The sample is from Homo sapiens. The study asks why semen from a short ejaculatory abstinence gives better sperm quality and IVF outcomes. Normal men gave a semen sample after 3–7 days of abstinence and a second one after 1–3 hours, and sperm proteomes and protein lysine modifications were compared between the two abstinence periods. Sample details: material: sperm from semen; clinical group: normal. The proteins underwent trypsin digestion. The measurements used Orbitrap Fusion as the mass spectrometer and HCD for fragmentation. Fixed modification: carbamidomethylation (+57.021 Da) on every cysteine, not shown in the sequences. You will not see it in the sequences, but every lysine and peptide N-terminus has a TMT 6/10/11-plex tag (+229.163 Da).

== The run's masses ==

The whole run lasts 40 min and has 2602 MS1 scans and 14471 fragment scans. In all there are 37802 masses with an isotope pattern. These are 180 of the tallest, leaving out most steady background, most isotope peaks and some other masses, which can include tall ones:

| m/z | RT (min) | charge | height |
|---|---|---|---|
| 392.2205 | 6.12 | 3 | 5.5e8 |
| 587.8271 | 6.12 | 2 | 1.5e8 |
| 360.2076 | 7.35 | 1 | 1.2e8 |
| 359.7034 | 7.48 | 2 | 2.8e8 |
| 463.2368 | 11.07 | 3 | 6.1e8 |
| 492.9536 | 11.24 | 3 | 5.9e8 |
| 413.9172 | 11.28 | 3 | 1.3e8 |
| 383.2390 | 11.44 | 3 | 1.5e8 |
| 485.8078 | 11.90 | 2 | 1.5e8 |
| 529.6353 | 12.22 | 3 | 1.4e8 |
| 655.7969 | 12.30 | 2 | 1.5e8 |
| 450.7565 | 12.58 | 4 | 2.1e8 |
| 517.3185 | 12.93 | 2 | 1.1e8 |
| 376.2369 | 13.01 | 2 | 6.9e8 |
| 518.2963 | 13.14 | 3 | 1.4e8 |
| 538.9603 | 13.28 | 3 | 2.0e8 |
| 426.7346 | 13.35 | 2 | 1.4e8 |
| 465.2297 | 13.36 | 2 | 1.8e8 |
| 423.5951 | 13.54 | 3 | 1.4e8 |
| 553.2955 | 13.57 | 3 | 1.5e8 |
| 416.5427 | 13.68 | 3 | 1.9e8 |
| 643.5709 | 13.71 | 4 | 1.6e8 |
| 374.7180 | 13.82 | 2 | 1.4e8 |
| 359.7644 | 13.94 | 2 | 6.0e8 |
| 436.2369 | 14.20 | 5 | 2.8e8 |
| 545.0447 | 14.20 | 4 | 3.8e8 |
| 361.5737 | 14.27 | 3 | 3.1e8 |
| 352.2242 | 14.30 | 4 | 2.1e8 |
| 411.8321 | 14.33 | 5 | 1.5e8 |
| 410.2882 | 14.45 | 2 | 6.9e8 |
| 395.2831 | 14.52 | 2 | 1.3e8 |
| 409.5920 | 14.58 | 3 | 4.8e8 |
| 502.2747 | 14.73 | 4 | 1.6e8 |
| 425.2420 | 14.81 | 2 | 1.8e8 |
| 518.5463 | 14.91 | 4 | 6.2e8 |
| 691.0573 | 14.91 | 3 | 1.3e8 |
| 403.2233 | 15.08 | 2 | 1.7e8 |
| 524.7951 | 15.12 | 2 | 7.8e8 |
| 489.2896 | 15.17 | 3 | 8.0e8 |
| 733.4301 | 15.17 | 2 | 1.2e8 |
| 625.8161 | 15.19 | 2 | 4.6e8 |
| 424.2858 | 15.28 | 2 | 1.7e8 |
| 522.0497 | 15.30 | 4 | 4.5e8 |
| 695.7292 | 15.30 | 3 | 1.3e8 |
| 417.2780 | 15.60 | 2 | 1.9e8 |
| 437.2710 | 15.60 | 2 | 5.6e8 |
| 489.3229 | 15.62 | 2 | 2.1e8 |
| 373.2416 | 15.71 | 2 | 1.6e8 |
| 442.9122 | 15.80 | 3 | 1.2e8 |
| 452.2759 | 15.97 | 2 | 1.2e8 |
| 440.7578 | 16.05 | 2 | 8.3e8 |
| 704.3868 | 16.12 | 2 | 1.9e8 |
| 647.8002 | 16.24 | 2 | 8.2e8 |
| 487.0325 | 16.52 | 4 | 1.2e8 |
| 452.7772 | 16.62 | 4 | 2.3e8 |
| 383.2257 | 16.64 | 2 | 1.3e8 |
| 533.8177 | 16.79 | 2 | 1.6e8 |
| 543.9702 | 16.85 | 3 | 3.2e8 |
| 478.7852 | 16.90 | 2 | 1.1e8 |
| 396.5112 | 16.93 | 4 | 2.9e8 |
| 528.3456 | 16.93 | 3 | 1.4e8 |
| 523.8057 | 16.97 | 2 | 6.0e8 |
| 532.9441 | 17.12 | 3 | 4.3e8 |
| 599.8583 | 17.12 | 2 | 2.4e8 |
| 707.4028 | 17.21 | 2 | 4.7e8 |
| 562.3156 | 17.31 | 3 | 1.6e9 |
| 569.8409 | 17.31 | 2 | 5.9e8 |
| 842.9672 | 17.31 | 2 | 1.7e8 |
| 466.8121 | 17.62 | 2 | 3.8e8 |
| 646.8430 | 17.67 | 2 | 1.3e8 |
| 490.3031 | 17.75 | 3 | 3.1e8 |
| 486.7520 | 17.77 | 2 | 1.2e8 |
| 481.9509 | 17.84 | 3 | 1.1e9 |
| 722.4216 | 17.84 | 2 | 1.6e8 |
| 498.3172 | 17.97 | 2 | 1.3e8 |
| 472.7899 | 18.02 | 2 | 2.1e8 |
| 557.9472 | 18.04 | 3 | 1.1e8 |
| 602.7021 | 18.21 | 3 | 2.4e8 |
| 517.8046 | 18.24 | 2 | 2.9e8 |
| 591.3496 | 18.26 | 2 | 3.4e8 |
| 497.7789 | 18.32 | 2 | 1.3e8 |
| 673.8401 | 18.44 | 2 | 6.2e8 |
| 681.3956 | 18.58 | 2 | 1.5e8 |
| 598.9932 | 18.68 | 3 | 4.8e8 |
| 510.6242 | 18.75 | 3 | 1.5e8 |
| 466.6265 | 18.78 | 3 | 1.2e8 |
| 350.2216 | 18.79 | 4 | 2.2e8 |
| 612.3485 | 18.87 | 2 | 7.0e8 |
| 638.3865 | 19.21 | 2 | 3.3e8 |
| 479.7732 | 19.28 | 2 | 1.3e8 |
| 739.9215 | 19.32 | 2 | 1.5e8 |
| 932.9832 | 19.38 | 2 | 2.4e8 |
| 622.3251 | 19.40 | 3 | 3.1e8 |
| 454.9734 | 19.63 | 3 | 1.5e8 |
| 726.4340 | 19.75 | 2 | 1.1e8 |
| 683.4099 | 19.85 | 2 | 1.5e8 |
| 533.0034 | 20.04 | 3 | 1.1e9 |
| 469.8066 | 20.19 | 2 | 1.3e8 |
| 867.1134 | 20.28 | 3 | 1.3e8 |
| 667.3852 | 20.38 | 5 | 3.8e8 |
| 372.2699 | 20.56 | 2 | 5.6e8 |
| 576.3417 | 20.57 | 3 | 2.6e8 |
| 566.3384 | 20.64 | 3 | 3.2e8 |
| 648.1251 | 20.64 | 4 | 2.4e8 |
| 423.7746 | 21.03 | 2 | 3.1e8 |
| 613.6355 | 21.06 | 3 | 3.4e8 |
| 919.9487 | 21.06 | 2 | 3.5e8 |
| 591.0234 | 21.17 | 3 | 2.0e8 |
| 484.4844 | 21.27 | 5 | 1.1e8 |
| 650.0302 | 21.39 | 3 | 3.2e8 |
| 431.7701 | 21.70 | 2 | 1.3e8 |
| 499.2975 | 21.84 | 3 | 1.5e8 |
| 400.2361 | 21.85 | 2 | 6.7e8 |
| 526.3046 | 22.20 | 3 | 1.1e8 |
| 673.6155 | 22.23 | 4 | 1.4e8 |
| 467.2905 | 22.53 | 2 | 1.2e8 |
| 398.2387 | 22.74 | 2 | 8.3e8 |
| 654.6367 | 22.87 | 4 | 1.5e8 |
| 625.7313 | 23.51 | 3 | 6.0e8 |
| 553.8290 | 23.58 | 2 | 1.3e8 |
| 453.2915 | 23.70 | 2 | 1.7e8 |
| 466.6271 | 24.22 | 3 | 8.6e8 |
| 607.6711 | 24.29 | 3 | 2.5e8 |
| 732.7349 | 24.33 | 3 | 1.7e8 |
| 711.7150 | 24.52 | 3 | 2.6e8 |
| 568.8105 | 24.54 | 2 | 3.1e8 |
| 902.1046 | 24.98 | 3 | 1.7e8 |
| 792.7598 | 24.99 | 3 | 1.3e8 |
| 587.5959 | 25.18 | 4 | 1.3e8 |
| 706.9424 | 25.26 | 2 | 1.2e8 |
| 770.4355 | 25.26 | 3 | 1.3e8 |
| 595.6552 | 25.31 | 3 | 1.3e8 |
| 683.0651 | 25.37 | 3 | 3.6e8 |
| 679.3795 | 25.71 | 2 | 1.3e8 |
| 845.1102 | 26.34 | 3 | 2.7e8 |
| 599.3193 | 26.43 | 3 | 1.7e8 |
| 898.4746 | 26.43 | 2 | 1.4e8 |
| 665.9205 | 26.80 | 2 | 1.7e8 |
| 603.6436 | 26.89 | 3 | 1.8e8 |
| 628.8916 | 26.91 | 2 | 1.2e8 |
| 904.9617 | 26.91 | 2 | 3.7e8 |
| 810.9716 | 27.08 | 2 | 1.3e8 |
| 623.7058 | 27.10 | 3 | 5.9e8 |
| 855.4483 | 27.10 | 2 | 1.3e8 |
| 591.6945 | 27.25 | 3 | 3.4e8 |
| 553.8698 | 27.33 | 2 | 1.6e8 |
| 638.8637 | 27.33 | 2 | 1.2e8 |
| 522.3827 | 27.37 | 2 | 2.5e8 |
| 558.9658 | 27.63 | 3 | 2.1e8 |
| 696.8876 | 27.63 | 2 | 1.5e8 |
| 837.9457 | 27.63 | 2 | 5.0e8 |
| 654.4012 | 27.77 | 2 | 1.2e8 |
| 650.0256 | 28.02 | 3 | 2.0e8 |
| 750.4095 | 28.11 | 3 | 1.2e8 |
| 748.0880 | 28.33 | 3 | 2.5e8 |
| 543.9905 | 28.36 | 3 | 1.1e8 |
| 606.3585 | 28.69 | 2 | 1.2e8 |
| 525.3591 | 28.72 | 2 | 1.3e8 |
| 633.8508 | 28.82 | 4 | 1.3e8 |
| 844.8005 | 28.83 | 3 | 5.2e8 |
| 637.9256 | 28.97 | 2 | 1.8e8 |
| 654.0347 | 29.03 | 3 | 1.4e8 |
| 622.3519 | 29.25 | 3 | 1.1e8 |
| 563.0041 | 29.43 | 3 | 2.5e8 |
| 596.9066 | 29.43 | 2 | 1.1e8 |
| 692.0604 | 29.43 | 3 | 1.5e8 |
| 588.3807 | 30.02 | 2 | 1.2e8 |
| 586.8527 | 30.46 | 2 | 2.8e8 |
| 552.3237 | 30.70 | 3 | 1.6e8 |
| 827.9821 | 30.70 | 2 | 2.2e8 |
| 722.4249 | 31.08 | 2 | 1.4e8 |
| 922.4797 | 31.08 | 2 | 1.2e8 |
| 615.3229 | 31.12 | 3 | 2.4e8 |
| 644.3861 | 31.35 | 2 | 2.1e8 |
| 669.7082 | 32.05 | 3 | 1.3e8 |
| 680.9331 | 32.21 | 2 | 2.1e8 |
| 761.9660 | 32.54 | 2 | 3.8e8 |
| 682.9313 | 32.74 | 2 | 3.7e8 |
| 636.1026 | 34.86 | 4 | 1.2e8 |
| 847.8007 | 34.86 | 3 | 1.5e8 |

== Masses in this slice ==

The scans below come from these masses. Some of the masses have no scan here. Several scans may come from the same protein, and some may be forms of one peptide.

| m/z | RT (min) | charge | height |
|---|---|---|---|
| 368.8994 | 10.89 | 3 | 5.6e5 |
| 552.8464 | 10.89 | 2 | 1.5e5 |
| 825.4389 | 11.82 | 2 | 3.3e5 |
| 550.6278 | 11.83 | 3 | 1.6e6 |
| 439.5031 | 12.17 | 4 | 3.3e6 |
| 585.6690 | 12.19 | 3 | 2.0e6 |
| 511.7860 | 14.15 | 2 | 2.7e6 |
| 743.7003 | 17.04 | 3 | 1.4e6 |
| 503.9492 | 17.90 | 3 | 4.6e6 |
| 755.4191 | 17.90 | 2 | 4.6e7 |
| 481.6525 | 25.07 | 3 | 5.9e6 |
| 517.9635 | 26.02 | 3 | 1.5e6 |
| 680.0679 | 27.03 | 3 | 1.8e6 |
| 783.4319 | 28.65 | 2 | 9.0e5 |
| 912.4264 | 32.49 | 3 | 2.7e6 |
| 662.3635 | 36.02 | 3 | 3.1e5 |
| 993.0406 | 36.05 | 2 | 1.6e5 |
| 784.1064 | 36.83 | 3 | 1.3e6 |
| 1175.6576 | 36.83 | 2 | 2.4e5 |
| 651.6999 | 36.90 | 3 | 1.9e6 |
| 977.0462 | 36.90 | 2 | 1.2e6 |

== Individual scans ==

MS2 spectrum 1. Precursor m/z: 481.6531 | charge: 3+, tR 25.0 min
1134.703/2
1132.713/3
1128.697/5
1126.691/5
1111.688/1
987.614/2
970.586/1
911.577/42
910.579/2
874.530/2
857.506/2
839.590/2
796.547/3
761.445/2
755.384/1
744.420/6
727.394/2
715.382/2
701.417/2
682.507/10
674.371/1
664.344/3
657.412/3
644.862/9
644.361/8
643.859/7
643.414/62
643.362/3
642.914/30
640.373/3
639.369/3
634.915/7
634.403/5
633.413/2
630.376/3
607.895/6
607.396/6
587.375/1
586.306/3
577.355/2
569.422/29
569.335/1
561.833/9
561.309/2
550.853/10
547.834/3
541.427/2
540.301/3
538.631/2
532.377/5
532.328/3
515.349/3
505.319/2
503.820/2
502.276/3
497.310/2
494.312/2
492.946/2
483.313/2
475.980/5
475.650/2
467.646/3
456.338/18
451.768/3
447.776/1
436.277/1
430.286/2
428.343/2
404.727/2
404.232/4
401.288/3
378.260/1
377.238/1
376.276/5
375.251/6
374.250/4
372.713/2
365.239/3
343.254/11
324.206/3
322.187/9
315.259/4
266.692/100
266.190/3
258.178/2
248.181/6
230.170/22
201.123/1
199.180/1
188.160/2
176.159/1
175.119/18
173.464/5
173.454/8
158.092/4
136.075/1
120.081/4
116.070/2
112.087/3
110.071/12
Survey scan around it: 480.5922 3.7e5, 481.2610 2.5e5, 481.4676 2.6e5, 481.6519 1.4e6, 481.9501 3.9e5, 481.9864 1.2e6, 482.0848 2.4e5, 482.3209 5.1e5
Annotation: 175.119: y1+ +R | 532.377: y2+ +K | 266.692: y2++ | 324.206: y3++ +D | 761.445: y4+ +N | 874.530: y5+ +L | 987.614: y6+ +L | 494.312: y6++ | 550.853: y7++ +L | 343.254: b1+ +L | 456.338: b2+ +L | 569.422: b3+ +L | 682.507: b4+ +L | 796.547: b5+ +N | 911.577: b6+ +D | 634.915: b7++ +K | 158.092: y1-NH3+ | 515.349: y2-NH3+ | 258.178: y2-NH3++ | 630.376: y3-NH3+ | 744.420: y4-NH3+ | 372.713: y4-NH3++ | 857.506: y5-NH3+ | 970.586: y6-NH3+ | 315.259: a1+ | 428.343: a2+ | 541.427: a3+ | 475.650: precursor-H2O+++ | 475.980: precursor-NH3+++ | 112.087: imm(R-NH3) | 230.170: tag ion
Peptide call: LLLLNDKR (0.99)

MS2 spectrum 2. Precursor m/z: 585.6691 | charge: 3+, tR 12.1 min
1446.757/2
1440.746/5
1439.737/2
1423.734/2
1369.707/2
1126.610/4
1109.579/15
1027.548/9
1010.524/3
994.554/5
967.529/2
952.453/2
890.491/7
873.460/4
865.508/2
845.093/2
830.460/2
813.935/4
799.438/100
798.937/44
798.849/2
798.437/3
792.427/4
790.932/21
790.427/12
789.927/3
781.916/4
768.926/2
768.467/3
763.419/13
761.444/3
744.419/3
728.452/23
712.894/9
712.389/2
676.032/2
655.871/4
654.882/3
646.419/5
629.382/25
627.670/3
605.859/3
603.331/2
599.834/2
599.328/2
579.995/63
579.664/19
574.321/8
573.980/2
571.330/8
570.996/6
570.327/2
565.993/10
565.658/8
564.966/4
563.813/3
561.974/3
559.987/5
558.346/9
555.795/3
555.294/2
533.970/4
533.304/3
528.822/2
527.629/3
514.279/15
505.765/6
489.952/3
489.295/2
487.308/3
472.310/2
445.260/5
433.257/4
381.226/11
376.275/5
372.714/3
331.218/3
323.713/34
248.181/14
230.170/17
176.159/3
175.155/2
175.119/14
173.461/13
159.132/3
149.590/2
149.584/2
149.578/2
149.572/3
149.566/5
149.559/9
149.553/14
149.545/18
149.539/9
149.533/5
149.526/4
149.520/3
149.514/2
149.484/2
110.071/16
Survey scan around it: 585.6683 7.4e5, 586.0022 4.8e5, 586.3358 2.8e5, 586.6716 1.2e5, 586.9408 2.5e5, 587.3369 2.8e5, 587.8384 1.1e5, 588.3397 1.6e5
Annotation: 175.119: y1+ +R | 646.419: y3+ +KN | 323.713: y3++ | 761.444: y4+ +D | 381.226: y4++ | 890.491: y5+ +E | 1027.548: y6+ +H | 514.279: y6++ | 1126.610: y7+ +V | 563.813: y7++ | 599.328: y8++ +A | 655.871: y9++ +L | 712.894: y10++ +N | 331.218: b1+ +T | 445.260: b2+ +N | 558.346: b3+ +L | 629.382: b4+ +A | 728.452: b5+ +V | 865.508: b6+ +H | 433.257: b6++ | 994.554: b7+ +E | 1109.579: b8+ +D | 555.294: b8++ | 790.932: b10++ +KN | 744.419: y4-NH3+ | 372.714: y4-NH3++ | 873.460: y5-NH3+ | 1010.524: y6-NH3+ | 505.765: y6-NH3++ | 579.664: precursor-H2O+++ | 579.995: precursor-NH3+++ | 472.310: internal KN | 110.071: imm(H) | 230.170: tag ion | 555.795: b8++ iso1 | 599.834: y8++ iso1
Peptide call: TNLAVHEDKNR (0.99)

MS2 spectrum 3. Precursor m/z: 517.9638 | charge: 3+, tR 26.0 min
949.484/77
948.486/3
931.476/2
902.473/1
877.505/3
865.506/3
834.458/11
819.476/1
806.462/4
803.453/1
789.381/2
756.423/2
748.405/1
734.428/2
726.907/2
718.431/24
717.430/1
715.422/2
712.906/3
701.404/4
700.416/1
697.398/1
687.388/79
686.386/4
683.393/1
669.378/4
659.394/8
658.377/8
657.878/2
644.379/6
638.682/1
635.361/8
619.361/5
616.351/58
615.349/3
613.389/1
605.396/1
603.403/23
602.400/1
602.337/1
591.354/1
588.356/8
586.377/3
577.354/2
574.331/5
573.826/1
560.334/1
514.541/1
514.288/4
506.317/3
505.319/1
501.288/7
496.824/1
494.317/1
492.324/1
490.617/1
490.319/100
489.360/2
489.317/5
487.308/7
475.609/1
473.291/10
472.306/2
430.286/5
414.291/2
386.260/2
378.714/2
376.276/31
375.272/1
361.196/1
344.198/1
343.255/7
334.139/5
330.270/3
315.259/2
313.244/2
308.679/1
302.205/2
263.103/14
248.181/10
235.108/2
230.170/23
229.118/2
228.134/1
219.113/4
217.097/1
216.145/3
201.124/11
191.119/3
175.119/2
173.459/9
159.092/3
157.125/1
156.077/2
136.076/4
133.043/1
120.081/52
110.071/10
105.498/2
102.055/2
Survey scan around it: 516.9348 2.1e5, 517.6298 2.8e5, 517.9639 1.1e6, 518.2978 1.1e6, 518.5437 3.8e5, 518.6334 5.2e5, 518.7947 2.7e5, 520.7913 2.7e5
Annotation: 376.276: y1+ +K | 490.319: y2+ +N | 603.403: y3+ +I | 302.205: y3++ | 718.431: y4+ +D | 865.506: y5+ +F | 343.255: b1+ +L | 430.286: b2+ +S | 487.308: b3+ +G | 616.351: b4+ +E | 687.388: b5+ +A | 834.458: b6+ +F | 949.484: b7+ +D | 472.306: y2-H2O+ | 473.291: y2-NH3+ | 586.377: y3-NH3+ | 700.416: y4-H2O+ | 701.404: y4-NH3+ | 669.378: b5-H2O+ | 931.476: b7-H2O+ | 315.259: a1+ | 588.356: a4+ | 659.394: a5+ | 806.462: a6+ | 191.119: internal AF-CO | 201.124: internal DI-CO | 219.113: internal AF | 228.134: internal IN | 229.118: internal DI | 235.108: internal FD-CO | 263.103: internal FD | 334.139: internal AFD | 102.055: imm(E) | 120.081: imm(F) | 230.170: tag ion
Peptide call: LSGEAFDINK (0.99)

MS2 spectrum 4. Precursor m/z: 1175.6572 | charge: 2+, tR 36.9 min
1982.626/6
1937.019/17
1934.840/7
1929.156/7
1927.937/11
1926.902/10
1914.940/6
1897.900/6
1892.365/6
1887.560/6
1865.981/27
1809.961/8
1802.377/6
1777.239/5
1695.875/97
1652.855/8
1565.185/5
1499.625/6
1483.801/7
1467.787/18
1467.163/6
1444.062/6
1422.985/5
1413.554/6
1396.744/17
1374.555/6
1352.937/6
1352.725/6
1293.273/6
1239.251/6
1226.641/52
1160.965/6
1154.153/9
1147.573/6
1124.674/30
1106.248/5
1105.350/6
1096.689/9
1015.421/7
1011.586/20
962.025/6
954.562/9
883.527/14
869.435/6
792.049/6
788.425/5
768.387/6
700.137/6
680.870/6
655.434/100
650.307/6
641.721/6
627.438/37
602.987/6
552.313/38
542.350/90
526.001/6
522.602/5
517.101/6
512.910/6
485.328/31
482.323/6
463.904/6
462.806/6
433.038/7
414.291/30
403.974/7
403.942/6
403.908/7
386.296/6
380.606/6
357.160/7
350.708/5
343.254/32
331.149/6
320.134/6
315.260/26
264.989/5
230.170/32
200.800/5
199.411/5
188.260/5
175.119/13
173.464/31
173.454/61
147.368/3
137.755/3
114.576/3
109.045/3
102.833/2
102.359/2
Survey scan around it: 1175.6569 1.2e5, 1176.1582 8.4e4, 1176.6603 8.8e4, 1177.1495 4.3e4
Annotation: 175.119: y1+ +R | 552.313: y4+ +LTY | 768.387: y6+ +TD | 869.435: y7+ +T | 1226.641: y10+ +PFL | 1396.744: y12+ +GI | 1467.787: y13+ +A | 1695.875: y15+ +PM | 1865.981: y17+ +GL | 1937.019: y18+ +A | 343.254: b1+ +I | 414.291: b2+ +A | 485.328: b3+ +A | 542.350: b4+ +G | 655.434: b5+ +L | 883.527: b7+ +PM | 954.562: b8+ +A | 1011.586: b9+ +G | 1124.674: b10+ +I | 315.260: a1+ | 386.296: a2+ | 627.438: a5+ | 357.160: internal PMAG | 230.170: tag ion
Peptide call: IAAGLPMAGIPFLTTDLTYR (0.99)

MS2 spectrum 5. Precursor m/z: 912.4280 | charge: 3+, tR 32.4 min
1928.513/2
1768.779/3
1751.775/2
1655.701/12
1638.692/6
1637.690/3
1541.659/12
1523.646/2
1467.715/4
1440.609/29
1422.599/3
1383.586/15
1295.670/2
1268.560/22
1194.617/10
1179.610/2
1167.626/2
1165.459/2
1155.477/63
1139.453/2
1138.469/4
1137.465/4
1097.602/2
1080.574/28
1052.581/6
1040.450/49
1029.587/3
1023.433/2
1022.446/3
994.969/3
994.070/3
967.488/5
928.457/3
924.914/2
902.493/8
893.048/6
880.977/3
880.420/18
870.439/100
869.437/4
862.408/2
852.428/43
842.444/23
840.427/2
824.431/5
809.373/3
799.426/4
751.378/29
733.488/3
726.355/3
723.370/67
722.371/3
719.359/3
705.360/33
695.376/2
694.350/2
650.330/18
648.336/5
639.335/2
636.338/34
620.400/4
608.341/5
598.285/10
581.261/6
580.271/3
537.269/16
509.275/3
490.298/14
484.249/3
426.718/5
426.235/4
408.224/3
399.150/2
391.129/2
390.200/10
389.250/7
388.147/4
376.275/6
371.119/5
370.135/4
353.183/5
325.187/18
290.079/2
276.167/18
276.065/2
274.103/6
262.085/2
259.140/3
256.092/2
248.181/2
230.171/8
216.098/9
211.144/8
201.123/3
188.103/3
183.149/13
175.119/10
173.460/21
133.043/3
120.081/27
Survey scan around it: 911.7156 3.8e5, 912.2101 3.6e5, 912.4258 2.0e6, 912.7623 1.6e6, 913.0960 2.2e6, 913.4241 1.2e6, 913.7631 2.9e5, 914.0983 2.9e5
Annotation: 175.119: y1+ +R | 276.167: y2+ +T | 389.250: y3+ +I | 490.298: y4+ +T | 650.330: y5+ +C | 751.378: y6+ +T | 880.420: y7+ +E | 1040.450: y8+ +C | 1155.477: y9+ +D | 1268.560: y10+ +L | 1383.586: y11+ +D | 1440.609: y12+ +G | 1541.659: y13+ +T | 1655.701: y14+ +N | 1768.779: y15+ +L | 390.200: b1+ +C | 537.269: b2+ +F | 636.338: b3+ +V | 723.370: b4+ +S | 870.439: b5+ +F | 967.488: b6+ +P | 1080.574: b7+ +L | 1194.617: b8+ +N | 1295.670: b9+ +T | 1467.715: b11+ +GD | 259.140: y2-NH3+ | 862.408: y7-H2O+ | 1022.446: y8-H2O+ | 1023.433: y8-NH3+ | 1137.465: y9-H2O+ | 1422.599: y12-H2O+ | 1523.646: y13-H2O+ | 1637.690: y14-H2O+ | 924.914: y16-NH3++ | 705.360: b4-H2O+ | 852.428: b5-H2O+ | 509.275: a2+ | 608.341: a3+ | 695.376: a4+ | 842.444: a5+ | 1052.581: a7+ | 183.149: internal PL-CO | 188.103: internal NT-CO | 211.144: internal PL | 216.098: internal NT | 256.092: internal TGD-H2O | 262.085: internal TC | 274.103: internal TGD | 276.065: internal DC | 290.079: internal CE | 325.187: internal PLN | 388.147: internal NTGD | 391.129: internal CET | 426.235: internal PLNT | 598.285: internal PLNTGD | 120.081: imm(F) | 133.043: imm(C(cam)) | 230.171: tag ion | 1138.469: y9-H2O+ iso1
Peptide call: CFVSFPLNTGDLDCETCTITR (0.99)

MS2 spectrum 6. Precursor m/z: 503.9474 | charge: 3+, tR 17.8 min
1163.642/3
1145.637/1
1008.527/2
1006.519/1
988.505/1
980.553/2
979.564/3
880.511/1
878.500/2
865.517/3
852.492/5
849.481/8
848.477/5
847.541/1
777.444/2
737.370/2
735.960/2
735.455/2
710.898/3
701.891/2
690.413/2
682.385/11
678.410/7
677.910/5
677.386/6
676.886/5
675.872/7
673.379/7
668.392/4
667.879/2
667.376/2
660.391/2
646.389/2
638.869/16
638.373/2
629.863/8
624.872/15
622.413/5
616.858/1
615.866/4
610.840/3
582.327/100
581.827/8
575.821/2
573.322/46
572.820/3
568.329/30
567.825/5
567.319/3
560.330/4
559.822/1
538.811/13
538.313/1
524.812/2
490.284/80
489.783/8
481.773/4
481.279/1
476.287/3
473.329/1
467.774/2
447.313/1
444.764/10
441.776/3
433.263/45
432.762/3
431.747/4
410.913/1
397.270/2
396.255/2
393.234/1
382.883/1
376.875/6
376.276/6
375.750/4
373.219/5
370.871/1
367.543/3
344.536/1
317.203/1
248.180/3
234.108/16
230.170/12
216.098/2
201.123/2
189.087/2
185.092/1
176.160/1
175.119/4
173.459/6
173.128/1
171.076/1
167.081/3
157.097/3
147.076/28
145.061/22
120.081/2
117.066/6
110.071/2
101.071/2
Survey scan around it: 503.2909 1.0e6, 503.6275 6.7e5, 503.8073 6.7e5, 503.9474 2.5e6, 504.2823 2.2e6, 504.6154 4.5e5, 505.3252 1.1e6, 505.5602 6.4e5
Annotation: 147.076: y2+ +GA | 234.108: y3+ +S | 393.234: b1+ +Y | 375.750: b2++ +K | 865.517: b3+ +D | 433.263: b3++ | 979.564: b4+ +N | 490.284: b4++ | 538.811: b5++ +P | 1163.642: b6+ +S | 582.327: b6++ | 638.869: b7++ +I | 682.385: b8++ +S | 710.898: b9++ +G | 216.098: y3-H2O+ | 481.279: b4-H2O++ | 481.773: b4-NH3++ | 1145.637: b6-H2O+ | 573.322: b6-H2O++ | 629.863: b7-H2O++ | 673.379: b8-H2O++ | 701.891: b9-H2O++ | 117.066: internal SG-CO | 145.061: internal SG | 157.097: internal PS-CO | 167.081: internal PS-H2O | 173.128: internal SI-CO | 185.092: internal PS | 201.123: internal SI | 230.170: tag ion
Peptide call: YKDNPSISGA (0.99)

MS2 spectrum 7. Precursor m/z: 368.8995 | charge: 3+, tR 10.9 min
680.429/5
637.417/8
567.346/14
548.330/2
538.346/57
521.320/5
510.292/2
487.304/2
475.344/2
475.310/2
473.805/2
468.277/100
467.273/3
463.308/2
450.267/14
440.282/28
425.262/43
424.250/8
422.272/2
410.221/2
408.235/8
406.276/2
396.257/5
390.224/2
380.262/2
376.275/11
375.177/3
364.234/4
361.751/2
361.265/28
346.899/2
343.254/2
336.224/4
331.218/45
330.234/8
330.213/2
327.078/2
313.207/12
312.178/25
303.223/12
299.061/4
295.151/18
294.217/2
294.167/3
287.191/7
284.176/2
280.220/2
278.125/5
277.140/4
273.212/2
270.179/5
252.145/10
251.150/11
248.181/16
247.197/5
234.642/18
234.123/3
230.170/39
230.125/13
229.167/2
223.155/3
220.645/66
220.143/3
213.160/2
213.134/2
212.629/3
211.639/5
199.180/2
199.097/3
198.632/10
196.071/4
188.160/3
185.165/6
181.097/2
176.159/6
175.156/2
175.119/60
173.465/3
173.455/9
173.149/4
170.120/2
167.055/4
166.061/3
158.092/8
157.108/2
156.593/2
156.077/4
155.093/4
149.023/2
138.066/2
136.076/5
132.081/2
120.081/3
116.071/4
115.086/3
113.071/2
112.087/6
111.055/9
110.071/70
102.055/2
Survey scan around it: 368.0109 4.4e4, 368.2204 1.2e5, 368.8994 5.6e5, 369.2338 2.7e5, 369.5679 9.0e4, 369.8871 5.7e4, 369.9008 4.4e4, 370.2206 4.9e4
Annotation: 175.119: y1+ +R | 312.178: y2+ +H | 156.593: y2++ | 425.262: y3+ +L | 213.134: y3++ | 538.346: y4+ +L | 637.417: y5+ +V | 331.218: b1+ +T | 468.277: b2+ +H | 234.642: b2++ | 567.346: b3+ +V | 284.176: b3++ | 680.429: b4+ +L | 157.108: y1-H2O+ | 158.092: y1-NH3+ | 294.167: y2-H2O+ | 295.151: y2-NH3+ | 408.235: y3-NH3+ | 521.320: y4-NH3+ | 450.267: b2-H2O+ | 303.223: a1+ | 440.282: a2+ | 185.165: internal VL-CO | 213.160: internal VL | 223.155: internal LH-CO | 251.150: internal LH | 364.234: internal LLH | 110.071: imm(H) | 112.087: imm(R-NH3) | 230.170: tag ion
Peptide call: THVLLHR (0.99)

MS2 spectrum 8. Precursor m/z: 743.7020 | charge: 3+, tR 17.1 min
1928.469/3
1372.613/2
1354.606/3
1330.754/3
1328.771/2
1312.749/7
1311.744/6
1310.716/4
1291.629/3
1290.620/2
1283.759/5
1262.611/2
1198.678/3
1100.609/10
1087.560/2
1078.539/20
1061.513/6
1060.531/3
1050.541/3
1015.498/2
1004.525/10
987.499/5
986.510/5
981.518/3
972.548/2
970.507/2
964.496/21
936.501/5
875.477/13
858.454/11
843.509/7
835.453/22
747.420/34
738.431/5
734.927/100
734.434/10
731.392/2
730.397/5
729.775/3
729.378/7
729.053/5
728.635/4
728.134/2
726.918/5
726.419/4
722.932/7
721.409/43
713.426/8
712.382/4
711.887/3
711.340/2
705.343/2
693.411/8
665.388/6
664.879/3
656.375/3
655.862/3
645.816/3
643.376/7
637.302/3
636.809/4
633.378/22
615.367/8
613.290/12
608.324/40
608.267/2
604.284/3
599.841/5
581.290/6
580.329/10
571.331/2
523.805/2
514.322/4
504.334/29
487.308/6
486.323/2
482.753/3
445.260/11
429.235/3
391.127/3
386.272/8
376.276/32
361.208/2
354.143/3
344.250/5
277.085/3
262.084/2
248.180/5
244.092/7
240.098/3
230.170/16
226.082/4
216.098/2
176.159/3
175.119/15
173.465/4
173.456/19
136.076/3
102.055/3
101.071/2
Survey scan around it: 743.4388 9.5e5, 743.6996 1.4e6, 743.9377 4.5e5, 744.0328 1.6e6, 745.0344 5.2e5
Annotation: 376.276: y1+ +K | 504.334: y2+ +Q | 633.378: y3+ +E | 747.420: y4+ +N | 875.477: y5+ +Q | 1004.525: y6+ +E | 445.260: b2+ +TN | 608.324: b3+ +Y | 721.409: b4+ +I | 835.453: b5+ +N | 964.496: b6+ +E | 1078.539: b7+ +N | 1354.606: b9+ +M[Oxidation]E | 486.323: y2-H2O+ | 487.308: y2-NH3+ | 615.367: y3-H2O+ | 730.397: y4-NH3+ | 858.454: y5-NH3+ | 429.235: y5-H2O++ | 986.510: y6-H2O+ | 987.499: y6-NH3+ | 1087.560: y7-CH4SO+ | 1060.531: b7-H2O+ | 1061.513: b7-NH3+ | 1290.620: b9-CH4SO+ | 580.329: a3+ | 693.411: a4+ | 936.501: a6+ | 1050.541: a7+ | 216.098: internal NE-CO | 226.082: internal NE-H2O | 244.092: internal NE | 262.084: internal NM[Oxidation] | 277.085: internal M[Oxidation]E | 391.127: internal ENM[Oxidation] | 101.071: imm(Q) | 102.055: imm(E) | 136.076: imm(Y) | 230.170: tag ion | 1291.629: b9-CH4SO+ iso1
Peptide call: TNYINENM[Oxidation]EQNEQK (0.99)

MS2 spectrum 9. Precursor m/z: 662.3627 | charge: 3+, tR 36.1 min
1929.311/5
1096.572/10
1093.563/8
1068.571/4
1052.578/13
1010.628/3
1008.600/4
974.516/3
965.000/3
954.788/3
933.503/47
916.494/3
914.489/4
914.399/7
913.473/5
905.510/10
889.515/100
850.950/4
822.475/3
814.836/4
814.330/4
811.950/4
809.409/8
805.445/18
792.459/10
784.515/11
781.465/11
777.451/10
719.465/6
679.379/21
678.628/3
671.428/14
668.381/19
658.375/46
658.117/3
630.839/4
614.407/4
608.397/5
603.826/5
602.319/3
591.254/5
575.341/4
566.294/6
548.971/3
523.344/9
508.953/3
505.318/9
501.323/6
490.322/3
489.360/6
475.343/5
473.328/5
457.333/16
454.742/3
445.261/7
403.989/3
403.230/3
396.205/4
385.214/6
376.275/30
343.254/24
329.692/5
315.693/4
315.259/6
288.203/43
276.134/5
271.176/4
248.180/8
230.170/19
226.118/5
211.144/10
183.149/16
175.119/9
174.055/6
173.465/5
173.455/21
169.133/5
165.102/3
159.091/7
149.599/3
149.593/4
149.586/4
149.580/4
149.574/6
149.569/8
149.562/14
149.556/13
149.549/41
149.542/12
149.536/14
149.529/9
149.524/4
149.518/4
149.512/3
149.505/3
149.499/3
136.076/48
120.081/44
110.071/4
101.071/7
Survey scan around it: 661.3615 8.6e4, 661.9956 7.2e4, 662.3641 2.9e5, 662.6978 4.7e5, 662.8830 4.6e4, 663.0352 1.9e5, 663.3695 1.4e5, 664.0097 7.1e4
Annotation: 175.119: y1+ +R | 288.203: y2+ +I | 403.230: y3+ +D | 566.294: y4+ +Y | 679.379: y5+ +I | 792.459: y6+ +I | 889.515: y7+ +P | 445.261: y7++ | 1052.578: y8+ +Y | 343.254: b1+ +I | 658.375: b3+ +PW[Dioxidation] | 805.445: b4+ +F | 933.503: b5+ +Q | 1096.572: b6+ +Y | 271.176: y2-NH3+ | 315.259: a1+ | 777.451: a4+ | 905.510: a5+ | 1068.571: a6+ | 183.149: internal PI-CO | 211.144: internal PI | 276.134: internal FQ | 591.254: internal PW[Dioxidation]FQ | 602.319: internal PIIYD | 101.071: imm(Q) | 120.081: imm(F) | 136.076: imm(Y) | 159.091: imm(W) | 230.170: tag ion
Peptide call: IPW[Dioxidation]FQYPIIYDIR (0.90)

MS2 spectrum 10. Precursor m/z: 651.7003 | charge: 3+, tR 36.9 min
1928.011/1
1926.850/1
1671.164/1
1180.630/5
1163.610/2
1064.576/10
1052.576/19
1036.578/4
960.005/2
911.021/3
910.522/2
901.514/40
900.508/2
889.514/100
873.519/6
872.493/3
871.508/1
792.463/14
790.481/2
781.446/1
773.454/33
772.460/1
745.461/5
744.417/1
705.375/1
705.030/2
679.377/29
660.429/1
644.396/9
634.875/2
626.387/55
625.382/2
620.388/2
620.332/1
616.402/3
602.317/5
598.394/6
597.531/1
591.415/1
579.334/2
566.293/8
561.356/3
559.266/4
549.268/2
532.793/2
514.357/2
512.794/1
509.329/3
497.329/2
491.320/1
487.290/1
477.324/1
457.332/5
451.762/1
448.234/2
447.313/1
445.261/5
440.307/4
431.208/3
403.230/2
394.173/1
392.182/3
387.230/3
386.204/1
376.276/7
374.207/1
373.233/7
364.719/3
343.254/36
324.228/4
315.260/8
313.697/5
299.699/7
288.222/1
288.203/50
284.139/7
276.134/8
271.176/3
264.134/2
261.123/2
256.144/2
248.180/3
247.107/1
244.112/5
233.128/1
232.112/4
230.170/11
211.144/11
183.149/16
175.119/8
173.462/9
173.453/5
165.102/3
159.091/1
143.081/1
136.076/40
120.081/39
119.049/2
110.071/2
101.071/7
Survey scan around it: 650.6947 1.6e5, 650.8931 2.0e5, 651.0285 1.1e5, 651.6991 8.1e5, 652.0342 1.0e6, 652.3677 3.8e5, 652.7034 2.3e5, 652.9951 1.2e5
Compared with scan 9, the neutral mass is about 31.99 Da lighter. Recurring here: scan 9's y2+, y3+, y4+, y5+, y6+, y7+, y7++ and y8+. Shifted by that mass: that scan's b3+ to 626.387, b4+ to 773.454, b5+ to 901.514, b6+ to 1064.576.
Annotation: 175.119: y1+ +R | 288.203: y2+ +I | 403.230: y3+ +D | 566.293: y4+ +Y | 679.377: y5+ +I | 792.463: y6+ +I | 889.514: y7+ +P | 445.261: y7++ | 1052.576: y8+ +Y | 1180.630: y9+ +Q | 343.254: b1+ +I | 440.307: b2+ +P | 626.387: b3+ +W | 773.454: b4+ +F | 901.514: b5+ +Q | 1064.576: b6+ +Y | 271.176: y2-NH3+ | 386.204: y3-NH3+ | 549.268: y4-NH3+ | 871.508: y7-H2O+ | 872.493: y7-NH3+ | 1163.610: y9-NH3+ | 315.260: a1+ | 598.394: a3+ | 745.461: a4+ | 873.519: a5+ | 1036.578: a6+ | 183.149: internal PI-CO | 211.144: internal PI | 233.128: internal YP-CO | 256.144: internal PW-CO | 261.123: internal YP | 276.134: internal FQ | 284.139: internal PW | 324.228: internal PII | 374.207: internal YPI | 392.182: internal IYD | 431.208: internal PWF | 487.290: internal YPII | 559.266: internal PWFQ | 602.317: internal PIIYD | 101.071: imm(Q) | 120.081: imm(F) | 136.076: imm(Y) | 159.091: imm(W) | 230.170: tag ion
Peptide call: IPWFQYPIIYDIR (0.99)

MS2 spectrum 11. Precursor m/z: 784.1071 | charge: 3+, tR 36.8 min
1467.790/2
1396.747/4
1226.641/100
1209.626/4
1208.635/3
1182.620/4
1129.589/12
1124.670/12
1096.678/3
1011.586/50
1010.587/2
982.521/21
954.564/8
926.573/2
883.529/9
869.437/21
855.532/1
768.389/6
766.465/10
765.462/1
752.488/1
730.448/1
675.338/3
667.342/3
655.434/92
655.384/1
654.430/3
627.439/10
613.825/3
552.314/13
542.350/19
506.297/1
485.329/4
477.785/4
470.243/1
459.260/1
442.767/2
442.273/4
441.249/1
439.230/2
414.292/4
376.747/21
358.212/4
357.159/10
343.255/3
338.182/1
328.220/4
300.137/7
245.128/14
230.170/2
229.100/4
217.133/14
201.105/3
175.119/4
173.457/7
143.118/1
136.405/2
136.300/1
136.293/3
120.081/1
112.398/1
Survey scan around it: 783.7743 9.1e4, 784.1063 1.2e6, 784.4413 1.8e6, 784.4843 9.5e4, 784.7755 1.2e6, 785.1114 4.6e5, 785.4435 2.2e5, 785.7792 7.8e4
Same neutral mass as scan 4, at another charge and at about the same time. Recurring here: scan 4's b10+, y1+, y4+, y6+, y7+, y10+, y12+ and y13+.
Annotation: 175.119: y1+ +R | 338.182: y2+ +Y | 439.230: y3+ +T | 552.314: y4+ +L | 667.342: y5+ +D | 768.389: y6+ +T | 869.437: y7+ +T | 982.521: y8+ +L | 1129.589: y9+ +F | 1226.641: y10+ +P | 613.825: y10++ | 1396.747: y12+ +GI | 1467.790: y13+ +A | 343.255: b1+ +I | 414.292: b2+ +A | 485.329: b3+ +A | 542.350: b4+ +G | 655.434: b5+ +L | 752.488: b6+ +P | 883.529: b7+ +M | 954.564: b8+ +A | 1011.586: b9+ +G | 1124.670: b10+ +I | 1208.635: y10-H2O+ | 1209.626: y10-NH3+ | 627.439: a5+ | 855.532: a7+ | 926.573: a8+ | 1096.678: a10+ | 201.105: internal PM-CO | 217.133: internal PF-CO | 229.100: internal PM | 245.128: internal PF | 300.137: internal PMA | 357.159: internal PMAG | 358.212: internal IPF | 459.260: internal PFLT | 470.243: internal PMAGI | 675.338: internal PFLTTD | 120.081: imm(F) | 230.170: tag ion
Peptide call: IAAGLPMAGIPFLTTDLTYR (0.99)

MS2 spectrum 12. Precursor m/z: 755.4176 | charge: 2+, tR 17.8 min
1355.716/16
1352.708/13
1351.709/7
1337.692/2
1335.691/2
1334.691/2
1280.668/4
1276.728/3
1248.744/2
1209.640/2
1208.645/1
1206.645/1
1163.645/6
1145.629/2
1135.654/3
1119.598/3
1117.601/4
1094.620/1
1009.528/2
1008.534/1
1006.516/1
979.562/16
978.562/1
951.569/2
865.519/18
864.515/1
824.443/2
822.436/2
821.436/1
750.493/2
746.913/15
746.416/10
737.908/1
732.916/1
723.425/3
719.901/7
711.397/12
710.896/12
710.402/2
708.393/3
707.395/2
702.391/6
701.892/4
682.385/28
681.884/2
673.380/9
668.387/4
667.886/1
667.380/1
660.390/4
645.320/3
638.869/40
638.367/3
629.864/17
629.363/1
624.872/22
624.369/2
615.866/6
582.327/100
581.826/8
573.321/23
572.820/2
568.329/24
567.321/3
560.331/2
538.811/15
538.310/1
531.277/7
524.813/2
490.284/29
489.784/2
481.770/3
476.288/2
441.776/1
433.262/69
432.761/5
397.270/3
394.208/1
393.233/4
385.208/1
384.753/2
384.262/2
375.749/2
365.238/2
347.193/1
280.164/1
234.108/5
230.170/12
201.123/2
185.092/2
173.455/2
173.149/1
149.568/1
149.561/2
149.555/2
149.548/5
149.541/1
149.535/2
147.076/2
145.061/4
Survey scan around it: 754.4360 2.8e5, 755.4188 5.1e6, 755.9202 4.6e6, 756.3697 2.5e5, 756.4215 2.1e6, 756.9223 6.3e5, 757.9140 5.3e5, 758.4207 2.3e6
The same neutral mass as scan 6, in a different charge state and at about the same time. The peaks in common include scan 6's b5++, b6+, b6++, b7++, b8++, b9++, y2+ and y3+.
Annotation: 147.076: y2+ +GA | 234.108: y3+ +S | 347.193: y4+ +I | 531.277: y6+ +PS | 645.320: y7+ +N | 1117.601: y9+ +KD | 393.233: b1+ +Y | 750.493: b2+ +K | 865.519: b3+ +D | 979.562: b4+ +N | 538.811: b5++ +P | 1163.645: b6+ +S | 582.327: b6++ | 1276.728: b7+ +I | 638.869: b7++ | 682.385: b8++ +S | 710.896: b9++ +G | 1145.629: b6-H2O+ | 573.321: b6-H2O++ | 629.864: b7-H2O++ | 673.380: b8-H2O++ | 701.892: b9-H2O++ | 365.238: a1+ | 951.569: a4+ | 1135.654: a6+ | 746.416: precursor-H2O++ | 746.913: precursor-NH3++ | 145.061: internal SG | 185.092: internal PS | 201.123: internal SI | 385.208: internal PSIS | 230.170: tag ion | 702.391: b9-H2O++ iso1 | 711.397: b9++ iso1
Peptide call: YKDNPSISGA (0.99)

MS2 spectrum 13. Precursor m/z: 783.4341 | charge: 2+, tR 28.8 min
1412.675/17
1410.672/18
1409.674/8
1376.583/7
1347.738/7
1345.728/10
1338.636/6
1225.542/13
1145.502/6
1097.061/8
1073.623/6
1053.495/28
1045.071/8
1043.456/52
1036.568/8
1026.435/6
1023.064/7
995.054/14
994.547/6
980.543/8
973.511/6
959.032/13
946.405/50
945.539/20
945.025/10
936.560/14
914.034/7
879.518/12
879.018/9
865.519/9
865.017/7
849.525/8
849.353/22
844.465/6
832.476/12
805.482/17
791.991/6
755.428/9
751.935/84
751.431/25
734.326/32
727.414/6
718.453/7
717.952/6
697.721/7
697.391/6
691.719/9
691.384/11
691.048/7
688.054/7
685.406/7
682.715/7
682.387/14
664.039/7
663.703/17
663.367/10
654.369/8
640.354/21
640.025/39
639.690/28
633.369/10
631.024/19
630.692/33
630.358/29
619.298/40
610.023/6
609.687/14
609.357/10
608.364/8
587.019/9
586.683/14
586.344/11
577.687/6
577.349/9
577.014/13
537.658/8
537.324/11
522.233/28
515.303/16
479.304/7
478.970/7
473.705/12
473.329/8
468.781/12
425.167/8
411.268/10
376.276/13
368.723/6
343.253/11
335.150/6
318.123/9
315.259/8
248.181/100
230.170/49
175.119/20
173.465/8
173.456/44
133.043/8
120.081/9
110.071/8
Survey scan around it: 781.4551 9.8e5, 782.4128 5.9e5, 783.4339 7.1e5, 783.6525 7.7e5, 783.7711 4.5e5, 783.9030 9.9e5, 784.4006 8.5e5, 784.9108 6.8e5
Annotation: no ion series assigned
Peptide call: not identified

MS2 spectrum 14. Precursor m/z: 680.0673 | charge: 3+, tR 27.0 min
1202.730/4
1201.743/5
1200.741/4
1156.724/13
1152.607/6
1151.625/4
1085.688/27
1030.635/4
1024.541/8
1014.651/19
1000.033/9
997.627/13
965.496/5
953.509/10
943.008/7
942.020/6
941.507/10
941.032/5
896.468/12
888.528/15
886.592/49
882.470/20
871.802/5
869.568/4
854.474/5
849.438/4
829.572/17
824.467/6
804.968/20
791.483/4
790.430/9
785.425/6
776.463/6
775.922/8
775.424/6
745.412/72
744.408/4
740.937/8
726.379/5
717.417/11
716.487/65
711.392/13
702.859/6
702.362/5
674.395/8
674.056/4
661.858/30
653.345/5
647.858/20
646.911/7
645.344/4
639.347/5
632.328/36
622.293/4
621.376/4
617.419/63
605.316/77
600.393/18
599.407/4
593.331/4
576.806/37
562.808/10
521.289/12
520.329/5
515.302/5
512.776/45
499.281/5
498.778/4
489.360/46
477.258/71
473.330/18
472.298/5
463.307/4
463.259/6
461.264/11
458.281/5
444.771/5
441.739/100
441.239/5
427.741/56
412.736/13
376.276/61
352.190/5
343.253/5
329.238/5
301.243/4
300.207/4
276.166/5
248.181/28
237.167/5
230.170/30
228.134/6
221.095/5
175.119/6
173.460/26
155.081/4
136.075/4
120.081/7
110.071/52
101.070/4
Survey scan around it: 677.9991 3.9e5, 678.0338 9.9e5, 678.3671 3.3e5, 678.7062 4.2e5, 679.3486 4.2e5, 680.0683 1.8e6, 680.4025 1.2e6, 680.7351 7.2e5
Annotation: 376.276: y1+ +K | 489.360: y2+ +L | 617.419: y3+ +Q | 716.487: y4+ +V | 829.572: y5+ +L | 886.592: y6+ +G | 1014.651: y7+ +Q | 1085.688: y8+ +A | 1156.724: y9+ +A | 472.298: b2+ +EL | 632.328: b3+ +C | 745.412: b4+ +L | 882.470: b5+ +H | 441.739: b5++ | 953.509: b6+ +A | 477.258: b6++ | 1024.541: b7+ +A | 512.776: b7++ | 1152.607: b8+ +Q | 576.806: b8++ | 605.316: b9++ +G | 661.858: b10++ +L | 711.392: b11++ +V | 775.424: b12++ +Q | 599.407: y3-H2O+ | 600.393: y3-NH3+ | 869.568: y6-NH3+ | 997.627: y7-NH3+ | 653.345: b10-NH3++ | 717.417: a4+ | 854.474: a5+ | 674.395: precursor-NH3+++ | 228.134: internal VQ | 101.070: imm(Q) | 110.071: imm(H) | 230.170: tag ion | 775.922: b12++ iso1
Peptide call: ELCLHAAQGLVQLK (0.85); else LECLHAAQGLVQLK (0.10)
Two adjacent residues could be the other way round.
Likely interfering peptide: VHLMNPMVPGLTGSK (3+), giving 463.307: y2+ | 520.329: y3+ | 621.376: y4+ | 791.483: y6+ | 824.467: b5+ | 1151.625: b8+

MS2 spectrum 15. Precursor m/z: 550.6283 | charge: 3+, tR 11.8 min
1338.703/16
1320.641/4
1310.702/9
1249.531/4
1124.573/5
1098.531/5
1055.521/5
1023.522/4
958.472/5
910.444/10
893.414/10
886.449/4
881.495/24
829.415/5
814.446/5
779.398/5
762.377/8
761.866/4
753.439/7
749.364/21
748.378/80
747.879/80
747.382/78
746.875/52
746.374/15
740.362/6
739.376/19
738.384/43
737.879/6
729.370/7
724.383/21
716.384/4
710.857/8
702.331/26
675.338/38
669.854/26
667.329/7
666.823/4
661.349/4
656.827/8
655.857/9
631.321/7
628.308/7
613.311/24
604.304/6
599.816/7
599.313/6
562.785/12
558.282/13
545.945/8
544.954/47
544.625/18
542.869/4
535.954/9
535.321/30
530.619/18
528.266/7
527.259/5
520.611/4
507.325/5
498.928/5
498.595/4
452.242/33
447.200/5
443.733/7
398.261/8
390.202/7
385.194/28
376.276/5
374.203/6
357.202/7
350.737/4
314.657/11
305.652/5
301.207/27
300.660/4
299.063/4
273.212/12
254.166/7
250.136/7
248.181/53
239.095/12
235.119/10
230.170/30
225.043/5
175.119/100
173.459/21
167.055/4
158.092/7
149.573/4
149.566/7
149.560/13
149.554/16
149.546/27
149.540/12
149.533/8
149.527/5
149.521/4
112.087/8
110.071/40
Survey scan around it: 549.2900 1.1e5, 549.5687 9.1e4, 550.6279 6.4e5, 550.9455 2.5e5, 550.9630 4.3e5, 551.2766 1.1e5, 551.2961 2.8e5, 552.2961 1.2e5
Annotation: 175.119: y1+ +R | 753.439: y6+ | 881.495: y7+ +Q | 558.282: y9++ +PD[Cation:Na] | 675.338: y11++ +PH | 301.207: b1+ +A | 398.261: b2+ +P | 535.321: b3+ +H | 385.194: b5++ +PD[Cation:Na] | 1124.573: b8+ +QVQ | 562.785: b8++ | 613.311: b9++ +T | 1338.703: b10+ +L | 669.854: b10++ | 738.384: b11++ +H | 158.092: y1-NH3+ | 1098.531: y9-NH3+ | 666.823: y11-NH3++ | 604.304: b9-H2O++ | 729.370: b11-H2O++ | 273.212: a1+ | 507.325: a3+ | 1310.702: a10+ | 544.625: precursor-H2O+++ | 544.954: precursor-NH3+++ | 110.071: imm(H) | 112.087: imm(R-NH3) | 230.170: tag ion
Peptide call: APHPDQVQTLHR, carrying a sodium ion in place of a proton (+21.982 Da) at an undetermined site (0.90)

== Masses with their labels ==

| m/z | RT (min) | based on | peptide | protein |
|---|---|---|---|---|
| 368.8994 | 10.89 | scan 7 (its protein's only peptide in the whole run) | THVLLHR | AP3B1 (rests on one peptide) |
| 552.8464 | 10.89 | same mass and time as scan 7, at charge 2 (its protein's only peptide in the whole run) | THVLLHR | AP3B1 (rests on one peptide) |
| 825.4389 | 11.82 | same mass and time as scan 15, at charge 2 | APHPDQVQTLHR with a sodium ion in place of a proton (+21.982 Da); the site is not settled | LRRC37B |
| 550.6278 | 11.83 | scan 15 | APHPDQVQTLHR plus a sodium ion in place of a proton (+21.982 Da), site not determined | LRRC37B |
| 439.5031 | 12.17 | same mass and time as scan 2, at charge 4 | TNLAVHEDKNR | KIF5C |
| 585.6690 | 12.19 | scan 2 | TNLAVHEDKNR | KIF5C |
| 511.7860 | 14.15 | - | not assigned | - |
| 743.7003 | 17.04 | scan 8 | TNYINENM[Oxidation]EQNEQK | LRRC37B |
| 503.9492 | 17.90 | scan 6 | YKDNPSISGA | LRRC37B |
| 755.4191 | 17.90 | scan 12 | YKDNPSISGA | LRRC37B |
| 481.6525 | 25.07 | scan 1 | LLLLNDKR | KIF5C |
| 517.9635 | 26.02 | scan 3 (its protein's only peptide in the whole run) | LSGEAFDINK | GEMIN5 (rests on one peptide) |
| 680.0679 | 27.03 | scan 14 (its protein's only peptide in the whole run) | ELCLHAAQGLVQLK | GALNT3 (rests on one peptide) |
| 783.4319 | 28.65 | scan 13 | not assigned | - |
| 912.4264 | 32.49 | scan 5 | CFVSFPLNTGDLDCETCTITR | TMEM126A |
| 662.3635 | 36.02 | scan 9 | IPW[Dioxidation]FQYPIIYDIR | PHB2 |
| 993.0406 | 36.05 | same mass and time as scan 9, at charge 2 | IPW[Dioxidation]FQYPIIYDIR | PHB2 |
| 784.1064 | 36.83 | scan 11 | IAAGLPMAGIPFLTTDLTYR | TMEM126A |
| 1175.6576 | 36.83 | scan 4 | IAAGLPMAGIPFLTTDLTYR | TMEM126A |
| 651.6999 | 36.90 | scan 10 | IPWFQYPIIYDIR | PHB2 |
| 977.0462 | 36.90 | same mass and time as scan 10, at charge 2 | IPWFQYPIIYDIR | PHB2 |

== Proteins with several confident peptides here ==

- Scans 1 and 2: 2 peptides of Kinesin heavy chain isoform 5C (KIF5C, O60282). These scans cover residues 152-162 and 770-777 of its 957 residues.
- Scans 4, 5 and 11: 2 peptides of Transmembrane protein 126A (TMEM126A, Q9H061). These scans cover residues 65-105 of its 195 residues.
- Scans 6, 8, 12 and 15: 3 peptides of Leucine-rich repeat-containing protein 37B (LRRC37B, Q96QE4). These scans cover residues 472-483, 873-886 and 938-947 of its 947 residues.